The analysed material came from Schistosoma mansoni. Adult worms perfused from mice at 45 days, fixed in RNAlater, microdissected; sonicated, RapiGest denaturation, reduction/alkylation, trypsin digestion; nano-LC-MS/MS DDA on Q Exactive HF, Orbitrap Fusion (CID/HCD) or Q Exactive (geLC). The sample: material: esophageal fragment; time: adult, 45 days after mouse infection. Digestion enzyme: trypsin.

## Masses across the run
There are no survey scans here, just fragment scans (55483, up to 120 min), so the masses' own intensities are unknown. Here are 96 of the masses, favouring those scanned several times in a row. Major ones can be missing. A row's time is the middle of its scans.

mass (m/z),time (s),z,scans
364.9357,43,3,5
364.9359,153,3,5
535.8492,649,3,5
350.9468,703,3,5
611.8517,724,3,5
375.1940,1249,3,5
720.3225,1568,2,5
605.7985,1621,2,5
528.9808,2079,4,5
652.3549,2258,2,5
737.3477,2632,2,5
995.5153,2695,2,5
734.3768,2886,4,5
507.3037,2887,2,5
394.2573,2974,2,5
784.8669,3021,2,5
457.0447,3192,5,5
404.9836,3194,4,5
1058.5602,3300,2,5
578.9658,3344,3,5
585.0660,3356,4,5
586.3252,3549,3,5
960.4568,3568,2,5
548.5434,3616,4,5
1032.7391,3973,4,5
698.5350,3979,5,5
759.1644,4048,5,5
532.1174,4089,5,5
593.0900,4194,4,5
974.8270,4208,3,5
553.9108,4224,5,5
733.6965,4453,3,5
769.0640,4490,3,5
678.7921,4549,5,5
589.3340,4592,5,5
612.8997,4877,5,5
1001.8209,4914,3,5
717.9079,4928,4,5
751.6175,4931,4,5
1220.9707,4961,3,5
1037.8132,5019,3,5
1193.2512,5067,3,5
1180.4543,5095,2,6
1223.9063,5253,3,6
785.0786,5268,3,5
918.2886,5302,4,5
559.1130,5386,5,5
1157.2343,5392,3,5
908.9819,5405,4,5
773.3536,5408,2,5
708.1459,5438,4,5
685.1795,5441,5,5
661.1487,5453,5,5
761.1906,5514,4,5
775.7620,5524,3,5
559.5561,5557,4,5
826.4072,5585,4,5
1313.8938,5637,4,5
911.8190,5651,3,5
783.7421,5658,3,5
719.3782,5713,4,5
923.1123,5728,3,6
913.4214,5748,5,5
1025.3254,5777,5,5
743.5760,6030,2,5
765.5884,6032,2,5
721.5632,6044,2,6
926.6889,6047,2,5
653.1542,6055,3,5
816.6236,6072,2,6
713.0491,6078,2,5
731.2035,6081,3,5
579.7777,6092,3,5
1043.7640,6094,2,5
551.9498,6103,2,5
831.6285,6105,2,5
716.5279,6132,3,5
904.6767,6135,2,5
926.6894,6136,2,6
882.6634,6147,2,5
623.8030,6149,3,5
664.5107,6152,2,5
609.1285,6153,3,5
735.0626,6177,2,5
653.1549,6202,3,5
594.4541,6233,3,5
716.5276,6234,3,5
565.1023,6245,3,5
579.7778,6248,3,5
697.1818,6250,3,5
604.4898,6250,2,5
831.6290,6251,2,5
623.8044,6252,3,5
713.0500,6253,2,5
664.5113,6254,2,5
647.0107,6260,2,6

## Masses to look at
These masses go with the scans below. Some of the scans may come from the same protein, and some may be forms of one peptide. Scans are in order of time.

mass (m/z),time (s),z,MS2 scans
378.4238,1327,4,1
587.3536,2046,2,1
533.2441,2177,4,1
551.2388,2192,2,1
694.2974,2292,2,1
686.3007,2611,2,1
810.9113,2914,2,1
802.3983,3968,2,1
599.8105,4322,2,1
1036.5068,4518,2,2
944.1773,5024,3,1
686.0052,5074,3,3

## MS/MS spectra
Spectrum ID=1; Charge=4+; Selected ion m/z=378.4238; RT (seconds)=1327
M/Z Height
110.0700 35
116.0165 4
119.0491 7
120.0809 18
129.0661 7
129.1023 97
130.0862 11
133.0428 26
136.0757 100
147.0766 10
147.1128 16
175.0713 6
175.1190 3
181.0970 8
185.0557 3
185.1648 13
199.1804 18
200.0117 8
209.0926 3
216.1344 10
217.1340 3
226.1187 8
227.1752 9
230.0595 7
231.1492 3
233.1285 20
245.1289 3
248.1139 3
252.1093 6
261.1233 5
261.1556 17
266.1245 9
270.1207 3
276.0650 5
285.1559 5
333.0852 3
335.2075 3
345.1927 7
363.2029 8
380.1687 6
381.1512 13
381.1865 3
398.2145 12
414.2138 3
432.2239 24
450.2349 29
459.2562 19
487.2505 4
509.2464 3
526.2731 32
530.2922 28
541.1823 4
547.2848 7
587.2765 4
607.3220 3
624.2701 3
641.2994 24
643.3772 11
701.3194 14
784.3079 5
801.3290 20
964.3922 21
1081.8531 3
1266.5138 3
Identified fragments: 147.1128 -> y1+; 261.1556 -> y2+; 398.2145 -> y3+; 526.2731 -> y5+; 641.2994 -> y6+; 801.3290 -> y7+; 964.3922 -> y8+; 175.0713 -> b2+; 450.2349 -> b4+; 547.2848 -> b5+; 129.1023 -> y1-H2O+; 130.0862 -> y1-NH3+; 381.1865 -> y3-NH3+; 509.2464 -> y5-NH3+; 624.2701 -> y6-NH3+; 784.3079 -> y7-NH3+; 285.1559 -> b3-H2O+; 432.2239 -> b4-H2O+; 147.0766 -> a2+; 129.0661 -> int. GA; 216.1344 -> int. SK; 217.1340 -> int. FP-CO; 233.1285 -> int. PY-CO; 245.1289 -> int. FP; 252.1093 -> int. HN; 261.1233 -> int. PY; 266.1245 -> int. GAH; 276.0650 -> int. C[+57.0215]D; 333.0852 -> int. C[+57.0215]DG; 345.1927 -> int. SKF-H2O; 363.2029 -> int. SKF; 380.1687 -> int. GAHN; 381.1512 -> int. DGAH; 110.0700 -> imm(H); 120.0809 -> imm(F); 133.0428 -> imm(C(cam)); 136.0757 -> imm(Y)
Proposed peptide: SSKFPYC[+57.0215]DGAHNK, probability 99%

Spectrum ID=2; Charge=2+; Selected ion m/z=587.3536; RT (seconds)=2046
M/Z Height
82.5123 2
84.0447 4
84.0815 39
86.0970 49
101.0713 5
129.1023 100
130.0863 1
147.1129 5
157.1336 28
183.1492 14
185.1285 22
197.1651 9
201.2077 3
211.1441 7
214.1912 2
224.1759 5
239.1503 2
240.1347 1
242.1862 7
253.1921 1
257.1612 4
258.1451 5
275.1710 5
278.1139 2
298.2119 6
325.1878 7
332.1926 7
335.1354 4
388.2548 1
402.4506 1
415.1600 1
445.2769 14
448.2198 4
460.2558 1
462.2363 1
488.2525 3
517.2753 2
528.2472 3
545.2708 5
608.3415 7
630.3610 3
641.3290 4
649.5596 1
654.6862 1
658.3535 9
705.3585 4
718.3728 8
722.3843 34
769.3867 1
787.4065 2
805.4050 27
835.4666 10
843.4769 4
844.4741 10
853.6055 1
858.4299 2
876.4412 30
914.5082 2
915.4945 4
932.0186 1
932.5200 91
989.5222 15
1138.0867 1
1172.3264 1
Identified fragments: 147.1129 -> y1+; 275.1710 -> y2+; 388.2548 -> y3+; 445.2769 -> y4+; 608.3415 -> y5+; 722.3843 -> y6+; 835.4666 -> y7+; 932.5200 -> y8+; 242.1862 -> b2+; 129.1023 -> y1-H2O+; 130.0863 -> y1-NH3+; 257.1612 -> y2-H2O+; 258.1451 -> y2-NH3+; 705.3585 -> y6-NH3+; 915.4945 -> y8-NH3+; 224.1759 -> b2-H2O+; 214.1912 -> a2+; 325.1878 -> int. PIN; 335.1354 -> int. NYG; 448.2198 -> int. INYG; 462.2363 -> int. YGIQ; 488.2525 -> int. PINY; 545.2708 -> int. PINYG; 658.3535 -> int. PINYGI; 84.0447 -> imm(Q-NH3); 84.0815 -> imm(K-NH3); 86.0970 -> imm(L/I); 101.0713 -> imm(Q)
Proposed peptide: KIPINYGIQK, probability 99%
Likely co-fragmented peptide: AIIASGSELGQK (2+), giving 185.1285 -> b2+; 298.2119 -> b3+; 332.1926 -> y3+; 718.3728 -> y7+; 805.4050 -> y8+; 876.4412 -> y9+; 989.5222 -> y10+

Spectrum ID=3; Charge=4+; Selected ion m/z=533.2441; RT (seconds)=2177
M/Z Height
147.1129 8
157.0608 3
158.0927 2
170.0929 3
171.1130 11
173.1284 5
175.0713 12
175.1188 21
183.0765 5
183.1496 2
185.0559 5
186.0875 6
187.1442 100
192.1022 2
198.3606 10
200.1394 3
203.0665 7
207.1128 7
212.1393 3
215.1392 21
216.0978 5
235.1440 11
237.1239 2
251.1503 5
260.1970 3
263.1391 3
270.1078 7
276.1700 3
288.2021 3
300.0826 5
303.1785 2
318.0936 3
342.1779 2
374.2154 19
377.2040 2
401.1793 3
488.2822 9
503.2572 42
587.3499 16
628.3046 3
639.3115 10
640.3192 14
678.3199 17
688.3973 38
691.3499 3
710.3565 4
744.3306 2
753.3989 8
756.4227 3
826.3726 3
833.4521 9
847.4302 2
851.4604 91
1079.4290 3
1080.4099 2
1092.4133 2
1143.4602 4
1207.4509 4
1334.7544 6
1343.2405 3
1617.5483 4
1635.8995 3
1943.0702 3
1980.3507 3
Identified fragments: 175.1188 -> y1+; 303.1785 -> y2+; 374.2154 -> y3+; 503.2572 -> y4+; 640.3192 -> y5+; 753.3989 -> y6+; 377.2040 -> y6++; 171.1130 -> b2+; 158.0927 -> y1-NH3+
Proposed peptide: GIDSDM[+15.9949]DNIREDLHEAQR, probability 90%

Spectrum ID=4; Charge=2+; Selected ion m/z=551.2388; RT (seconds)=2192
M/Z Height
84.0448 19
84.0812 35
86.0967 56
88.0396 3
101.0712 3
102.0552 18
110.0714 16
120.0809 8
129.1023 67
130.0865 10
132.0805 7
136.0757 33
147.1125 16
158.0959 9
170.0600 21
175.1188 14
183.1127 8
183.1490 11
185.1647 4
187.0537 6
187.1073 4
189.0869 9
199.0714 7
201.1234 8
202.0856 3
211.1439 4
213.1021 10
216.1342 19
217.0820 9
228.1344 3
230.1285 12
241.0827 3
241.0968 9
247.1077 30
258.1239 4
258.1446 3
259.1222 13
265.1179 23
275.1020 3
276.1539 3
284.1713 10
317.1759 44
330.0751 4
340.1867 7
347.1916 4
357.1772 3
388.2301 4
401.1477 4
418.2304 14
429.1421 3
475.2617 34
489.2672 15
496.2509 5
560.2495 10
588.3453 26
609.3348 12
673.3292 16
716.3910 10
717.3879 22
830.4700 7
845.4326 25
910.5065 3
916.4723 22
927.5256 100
Identified fragments: 147.1125 -> y1+; 284.1713 -> y2+; 560.2495 -> y4+; 673.3292 -> y5+; 330.0751 -> b3+; 429.1421 -> b4+; 129.1023 -> y1-H2O+; 130.0865 -> y1-NH3+; 496.2509 -> y4-CH4SO+; 609.3348 -> y5-CH4SO+; 187.0537 -> a2+; 401.1477 -> a4+; 84.0448 -> imm(E-H2O); 84.0812 -> imm(K-NH3); 86.0967 -> imm(L/I); 88.0396 -> imm(D); 102.0552 -> imm(E); 110.0714 -> imm(H)
Proposed peptide: C[+39.9949]ADVIM[+15.9949]EHK, probability 60%

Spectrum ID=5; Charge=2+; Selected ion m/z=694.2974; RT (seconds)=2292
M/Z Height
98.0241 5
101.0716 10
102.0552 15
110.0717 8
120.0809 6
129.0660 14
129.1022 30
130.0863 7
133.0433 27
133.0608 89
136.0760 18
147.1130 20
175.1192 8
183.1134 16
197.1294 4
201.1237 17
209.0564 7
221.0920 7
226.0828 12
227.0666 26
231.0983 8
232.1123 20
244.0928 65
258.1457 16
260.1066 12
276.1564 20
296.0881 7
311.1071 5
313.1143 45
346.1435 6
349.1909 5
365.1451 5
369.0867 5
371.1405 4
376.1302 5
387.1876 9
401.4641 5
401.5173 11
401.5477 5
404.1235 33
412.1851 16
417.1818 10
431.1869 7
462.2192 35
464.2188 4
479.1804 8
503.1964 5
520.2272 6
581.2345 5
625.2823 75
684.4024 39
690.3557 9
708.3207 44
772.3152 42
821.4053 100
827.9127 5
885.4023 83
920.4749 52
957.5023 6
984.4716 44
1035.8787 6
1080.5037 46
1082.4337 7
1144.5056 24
Identified fragments: 147.1130 -> y1+; 276.1564 -> y2+; 462.2192 -> y4+; 625.2823 -> y5+; 772.3152 -> y6+; 885.4023 -> y7+; 984.4716 -> y8+; 1144.5056 -> y9+; 244.0928 -> b2+; 404.1235 -> b3+; 503.1964 -> b4+; 129.1022 -> y1-H2O+; 130.0863 -> y1-NH3+; 258.1457 -> y2-H2O+; 387.1876 -> y3-H2O+; 708.3207 -> y6-CH4SO+; 821.4053 -> y7-CH4SO+; 920.4749 -> y8-CH4SO+; 1080.5037 -> y9-CH4SO+; 226.0828 -> b2-H2O+; 227.0666 -> b2-NH3+; 376.1302 -> a3+; 221.0920 -> int. YG; 232.1123 -> int. C[+57.0215]V-CO; 260.1066 -> int. C[+57.0215]V; 311.1071 -> int. M[+15.9949]Y; 479.1804 -> int. YGEE; 520.2272 -> int. C[+57.0215]VLM[+15.9949]; 101.0716 -> imm(Q); 102.0552 -> imm(E); 133.0433 -> imm(C(cam)); 136.0760 -> imm(Y)
Proposed peptide: DQC[+57.0215]VLM[+15.9949]YGEEK, probability 99%

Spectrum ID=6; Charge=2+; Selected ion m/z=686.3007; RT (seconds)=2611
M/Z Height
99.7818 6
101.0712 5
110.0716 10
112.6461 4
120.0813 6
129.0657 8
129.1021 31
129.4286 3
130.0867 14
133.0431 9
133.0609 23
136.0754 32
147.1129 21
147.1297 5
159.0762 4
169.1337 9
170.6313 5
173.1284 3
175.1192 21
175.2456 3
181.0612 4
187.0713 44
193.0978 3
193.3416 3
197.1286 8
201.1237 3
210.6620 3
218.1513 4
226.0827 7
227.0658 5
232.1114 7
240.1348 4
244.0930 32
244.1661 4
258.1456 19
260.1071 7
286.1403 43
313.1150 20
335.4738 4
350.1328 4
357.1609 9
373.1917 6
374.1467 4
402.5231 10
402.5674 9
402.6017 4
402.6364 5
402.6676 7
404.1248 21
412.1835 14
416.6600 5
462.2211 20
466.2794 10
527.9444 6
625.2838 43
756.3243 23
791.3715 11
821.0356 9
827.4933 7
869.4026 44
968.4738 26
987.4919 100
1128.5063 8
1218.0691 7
Against scan 5, this peptide measures about 15.99 Da lighter. Recurring here: that scan's b2+, b3+, y1+, y4+ and y5+. Shifted by that mass: scan 5's y6+ to 756.3243, y7+ to 869.4026, y8+ to 968.4738, y9+ to 1128.5063.
Identified fragments: 147.1129 -> y1+; 462.2211 -> y4+; 625.2838 -> y5+; 756.3243 -> y6+; 869.4026 -> y7+; 968.4738 -> y8+; 1128.5063 -> y9+; 244.0930 -> b2+; 404.1248 -> b3+; 129.1021 -> y1-H2O+; 130.0867 -> y1-NH3+; 258.1456 -> y2-H2O+; 226.0827 -> b2-H2O+; 227.0658 -> b2-NH3+; 350.1328 -> int. YGE; 373.1917 -> int. C[+57.0215]VL; 101.0712 -> imm(Q); 133.0431 -> imm(C(cam)); 136.0754 -> imm(Y)
Proposed peptide: DQC[+57.0215]VLMYGEEK, probability 99%

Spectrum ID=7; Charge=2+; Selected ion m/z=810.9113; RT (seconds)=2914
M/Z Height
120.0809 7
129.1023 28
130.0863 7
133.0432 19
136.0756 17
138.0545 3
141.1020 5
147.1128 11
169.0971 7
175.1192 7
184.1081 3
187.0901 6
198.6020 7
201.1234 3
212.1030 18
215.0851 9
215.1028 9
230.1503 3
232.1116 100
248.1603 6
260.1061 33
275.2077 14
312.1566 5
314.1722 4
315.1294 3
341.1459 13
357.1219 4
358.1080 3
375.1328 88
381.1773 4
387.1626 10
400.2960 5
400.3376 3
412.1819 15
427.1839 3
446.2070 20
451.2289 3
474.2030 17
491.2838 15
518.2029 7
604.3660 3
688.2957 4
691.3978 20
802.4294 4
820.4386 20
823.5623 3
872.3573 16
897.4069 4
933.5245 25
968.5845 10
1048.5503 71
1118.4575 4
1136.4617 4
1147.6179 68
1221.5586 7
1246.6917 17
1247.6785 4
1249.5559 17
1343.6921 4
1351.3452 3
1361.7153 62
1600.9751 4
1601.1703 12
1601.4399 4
Identified fragments: 147.1128 -> y1+; 275.2077 -> y2+; 491.2838 -> y4+; 604.3660 -> y5+; 691.3978 -> y6+; 820.4386 -> y7+; 933.5245 -> y8+; 1048.5503 -> y9+; 1147.6179 -> y10+; 1246.6917 -> y11+; 1361.7153 -> y12+; 260.1061 -> b2+; 375.1328 -> b3+; 474.2030 -> b4+; 688.2957 -> b6+; 129.1023 -> y1-H2O+; 130.0863 -> y1-NH3+; 802.4294 -> y7-H2O+; 1343.6921 -> y12-H2O+; 357.1219 -> b3-H2O+; 133.0432 -> a1+; 232.1116 -> a2+; 446.2070 -> a4+; 201.1234 -> int. SI; 215.1028 -> int. VD; 314.1722 -> int. VDV
Proposed peptide: C[+57.0215]VDVVDIESITDKK, probability 99%

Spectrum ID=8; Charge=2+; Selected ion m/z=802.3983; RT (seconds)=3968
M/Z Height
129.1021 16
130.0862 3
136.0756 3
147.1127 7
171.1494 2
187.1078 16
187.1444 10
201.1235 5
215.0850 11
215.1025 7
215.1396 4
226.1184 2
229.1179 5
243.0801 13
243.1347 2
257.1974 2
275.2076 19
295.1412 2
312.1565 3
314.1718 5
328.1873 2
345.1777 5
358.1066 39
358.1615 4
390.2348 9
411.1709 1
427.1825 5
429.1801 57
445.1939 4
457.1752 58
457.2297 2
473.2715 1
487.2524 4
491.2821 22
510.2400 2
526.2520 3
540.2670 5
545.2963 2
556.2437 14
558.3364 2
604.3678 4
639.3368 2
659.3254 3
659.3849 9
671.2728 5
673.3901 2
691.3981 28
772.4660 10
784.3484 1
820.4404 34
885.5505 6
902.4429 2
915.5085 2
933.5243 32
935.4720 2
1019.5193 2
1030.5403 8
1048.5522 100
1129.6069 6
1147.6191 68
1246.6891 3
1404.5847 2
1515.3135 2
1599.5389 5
Against scan 7, this peptide measures about 17.03 Da lighter. Recurring here: scan 7's y4+, y5+, y6+, y7+, y8+, y9+, y10+ and y11+. Shifted by that mass: that scan's b2+ to 243.0801, b3+ to 358.1066, b4+ to 457.1752, b6+ to 671.2728.
Identified fragments: 147.1127 -> y1+; 275.2076 -> y2+; 390.2348 -> y3+; 491.2821 -> y4+; 604.3678 -> y5+; 691.3981 -> y6+; 820.4404 -> y7+; 933.5243 -> y8+; 1048.5522 -> y9+; 1147.6191 -> y10+; 1246.6891 -> y11+; 243.0801 -> b2+; 358.1066 -> b3+; 457.1752 -> b4+; 556.2437 -> b5+; 671.2728 -> b6+; 784.3484 -> b7+; 129.1021 -> y1-H2O+; 130.0862 -> y1-NH3+; 257.1974 -> y2-H2O+; 473.2715 -> y4-H2O+; 673.3901 -> y6-H2O+; 915.5085 -> y8-H2O+; 1030.5403 -> y9-H2O+; 1129.6069 -> y10-H2O+; 215.0850 -> a2+; 429.1801 -> a4+; 187.1078 -> int. VD-CO; 187.1444 -> int. IT-CO; 201.1235 -> int. SI; 215.1025 -> int. VD; 215.1396 -> int. IT; 229.1179 -> int. DI; 243.1347 -> int. IE; 314.1718 -> int. VDV; 328.1873 -> int. VDI; 345.1777 -> int. TDK; 358.1615 -> int. DIE; 445.1939 -> int. DIES; 457.2297 -> int. VDIE
Proposed peptide: C[+39.9949]VDVVDIESITDKK, probability 75%

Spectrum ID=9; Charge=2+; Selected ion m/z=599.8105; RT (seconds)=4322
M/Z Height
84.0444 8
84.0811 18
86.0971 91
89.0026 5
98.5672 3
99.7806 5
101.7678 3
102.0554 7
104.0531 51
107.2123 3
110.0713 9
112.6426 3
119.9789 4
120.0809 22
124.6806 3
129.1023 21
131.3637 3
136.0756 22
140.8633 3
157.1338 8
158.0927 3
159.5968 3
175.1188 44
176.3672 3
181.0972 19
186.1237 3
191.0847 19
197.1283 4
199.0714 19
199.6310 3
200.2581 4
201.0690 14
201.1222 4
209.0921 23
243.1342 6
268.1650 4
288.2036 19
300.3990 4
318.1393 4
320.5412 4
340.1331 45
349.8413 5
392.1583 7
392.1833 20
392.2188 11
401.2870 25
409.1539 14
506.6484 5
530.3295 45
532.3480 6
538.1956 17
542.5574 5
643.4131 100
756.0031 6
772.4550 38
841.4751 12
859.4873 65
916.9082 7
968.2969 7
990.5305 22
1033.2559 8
Identified fragments: 175.1188 -> y1+; 288.2036 -> y2+; 401.2870 -> y3+; 530.3295 -> y4+; 643.4131 -> y5+; 772.4550 -> y6+; 859.4873 -> y7+; 990.5305 -> y8+; 209.0921 -> b2+; 340.1331 -> b3+; 158.0927 -> y1-NH3+; 841.4751 -> y7-H2O+; 409.1539 -> b4-H2O+; 538.1956 -> b5-H2O+; 84.0444 -> a1+; 181.0972 -> a2+; 243.1342 -> int. EL; 86.0971 -> imm(L/I); 102.0554 -> imm(E); 104.0531 -> imm(M)
Proposed peptide: [-17.0265]-QPMSELELLR, probability 99%

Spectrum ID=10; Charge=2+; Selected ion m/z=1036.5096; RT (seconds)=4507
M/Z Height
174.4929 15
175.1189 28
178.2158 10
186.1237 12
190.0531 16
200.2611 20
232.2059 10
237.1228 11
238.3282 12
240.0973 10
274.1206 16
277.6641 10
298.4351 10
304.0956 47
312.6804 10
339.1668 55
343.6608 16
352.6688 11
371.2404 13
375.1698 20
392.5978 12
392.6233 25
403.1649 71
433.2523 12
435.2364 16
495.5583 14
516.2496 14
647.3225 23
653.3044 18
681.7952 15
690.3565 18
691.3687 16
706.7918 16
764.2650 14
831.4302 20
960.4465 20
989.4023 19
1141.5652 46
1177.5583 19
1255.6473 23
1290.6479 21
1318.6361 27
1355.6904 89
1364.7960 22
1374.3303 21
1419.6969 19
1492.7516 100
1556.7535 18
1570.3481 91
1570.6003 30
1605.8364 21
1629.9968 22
Identified fragments: 175.1189 -> y1+; 435.2364 -> y3+; 647.3225 -> y5+; 831.4302 -> y7+; 1318.6361 -> y11+; 1419.6969 -> y12+; 1556.7535 -> y13+; 190.0531 -> b1+; 304.0956 -> b2+; 403.1649 -> b3+; 516.2496 -> b4+; 653.3044 -> b5+; 371.2404 -> y3-CH4SO+; 1141.5652 -> y10-CH4SO+; 1355.6904 -> y12-CH4SO+; 1492.7516 -> y13-CH4SO+; 1605.8364 -> y14-CH4SO+; 240.0973 -> b2-CH4SO+; 339.1668 -> b3-CH4SO+; 690.3565 -> b6-CH4SO+; 1177.5583 -> b10-CH4SO+; 1290.6479 -> b11-CH4SO+; 375.1698 -> a3+
Proposed peptide: [+42.0106]-M[+15.9949]NVLHTIVC[+57.0215]DIAPDM[+15.9949]LR, probability 90%

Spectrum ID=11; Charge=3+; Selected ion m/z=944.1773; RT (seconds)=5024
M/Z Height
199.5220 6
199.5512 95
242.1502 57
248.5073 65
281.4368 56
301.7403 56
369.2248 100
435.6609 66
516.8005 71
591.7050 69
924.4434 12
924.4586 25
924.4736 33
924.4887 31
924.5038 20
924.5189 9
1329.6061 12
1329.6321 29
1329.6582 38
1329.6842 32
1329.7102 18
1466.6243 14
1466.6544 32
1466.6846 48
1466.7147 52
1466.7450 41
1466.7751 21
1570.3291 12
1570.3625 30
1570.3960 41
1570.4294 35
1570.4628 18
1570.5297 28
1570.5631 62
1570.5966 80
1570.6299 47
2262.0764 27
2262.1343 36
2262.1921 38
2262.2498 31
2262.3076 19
Identified fragments: 369.2248 -> y3+; 924.4736 -> y8+; 1329.6582 -> y11+; 1466.7147 -> y12+; 242.1502 -> b2+
Proposed peptide: IQQNLLNIAELIHYELPELSEPPR at M+1, probability 55%

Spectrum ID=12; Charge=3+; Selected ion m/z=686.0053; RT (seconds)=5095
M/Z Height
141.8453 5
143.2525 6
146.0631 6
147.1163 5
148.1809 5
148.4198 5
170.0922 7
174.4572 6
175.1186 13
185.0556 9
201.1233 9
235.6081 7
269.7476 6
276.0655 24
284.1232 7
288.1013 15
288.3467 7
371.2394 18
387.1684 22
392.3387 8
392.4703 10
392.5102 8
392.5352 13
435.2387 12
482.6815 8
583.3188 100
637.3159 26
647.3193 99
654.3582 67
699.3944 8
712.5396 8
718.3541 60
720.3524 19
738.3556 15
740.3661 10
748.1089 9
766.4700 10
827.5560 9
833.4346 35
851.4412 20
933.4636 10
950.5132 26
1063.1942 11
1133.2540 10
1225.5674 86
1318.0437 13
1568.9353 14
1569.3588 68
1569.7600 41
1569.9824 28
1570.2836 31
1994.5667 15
Against scan 10, this peptide measures about 16.01 Da lighter. The peaks in common include that scan's y1+, y3+ and y5+.
Identified fragments: 175.1186 -> y1+; 435.2387 -> y3+; 647.3193 -> y5+; 718.3541 -> y6+; 288.1013 -> b2+; 387.1684 -> b3+; 637.3159 -> b5+; 738.3556 -> b6+; 851.4412 -> b7+; 950.5132 -> b8+; 1225.5674 -> b10+; 371.2394 -> y3-CH4SO+; 583.3188 -> y5-CH4SO+; 654.3582 -> y6-CH4SO+; 933.4636 -> y16-NH3++; 720.3524 -> b6-H2O+; 833.4346 -> b7-H2O+; 146.0631 -> a1+; 276.0655 -> int. C[+57.0215]D; 284.1232 -> int. APD
Proposed peptide: [+42.0106]-MNVLHTIVC[+57.0215]DIAPDM[+15.9949]LR, probability 99%

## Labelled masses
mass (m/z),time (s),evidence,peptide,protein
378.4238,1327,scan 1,SSKFPYC[+57.0215]DGAHNK,CDGSH iron-sulfur domain-containing protein 2 homologue (Q15ES6)
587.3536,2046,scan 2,KIPINYGIQK,CDGSH iron-sulfur domain-containing protein 2 homologue (Q15ES6)
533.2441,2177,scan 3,GIDSDM[+15.9949]DNIREDLHEAQR,Synaptosomal-associated protein (A0A3Q0KRU9)
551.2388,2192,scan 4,C[+39.9949]ADVIM[+15.9949]EHK (uncertain),"Cytochrome c oxidase copper chaperone (A0A5K4EZL7), if the peptide is right"
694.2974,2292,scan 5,DQC[+57.0215]VLM[+15.9949]YGEEK,Cytochrome c oxidase copper chaperone (A0A5K4EZL7)
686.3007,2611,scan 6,DQC[+57.0215]VLMYGEEK,Cytochrome c oxidase copper chaperone (A0A5K4EZL7)
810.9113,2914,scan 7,C[+57.0215]VDVVDIESITDKK,CDGSH iron-sulfur domain-containing protein 2 homologue (Q15ES6)
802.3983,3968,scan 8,C[+39.9949]VDVVDIESITDKK (uncertain),"CDGSH iron-sulfur domain-containing protein 2 homologue (Q15ES6), if the peptide is right"
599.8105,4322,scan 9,[-17.0265]-QPMSELELLR,Synaptosomal-associated protein (A0A3Q0KRU9)
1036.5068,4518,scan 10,[+42.0106]-M[+15.9949]NVLHTIVC[+57.0215]DIAPDM[+15.9949]LR,CDGSH iron-sulfur domain-containing protein 2 homologue (Q15ES6)
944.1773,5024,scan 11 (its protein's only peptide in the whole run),IQQNLLNIAELIHYELPELSEPPR at M+1 (uncertain),"Origin recognition complex subunit 3 (A0A3Q0KNI7), if the peptide is right (rests on one peptide)"
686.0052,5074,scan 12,[+42.0106]-MNVLHTIVC[+57.0215]DIAPDM[+15.9949]LR,CDGSH iron-sulfur domain-containing protein 2 homologue (Q15ES6)

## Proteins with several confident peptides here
- Scans 1, 2, 7, 10 and 12: 4 peptides of CDGSH iron-sulfur domain-containing protein 2 homologue (Q15ES6). These scans cover residues 1-17, 65-74, 79-92 and 100-112 of its 132 residues. Scan 8 may belong here too.
- Scans 3 and 9: 2 peptides of Synaptosomal-associated protein (A0A3Q0KRU9). These scans cover residues 8-17 and 61-78 of its 242 residues.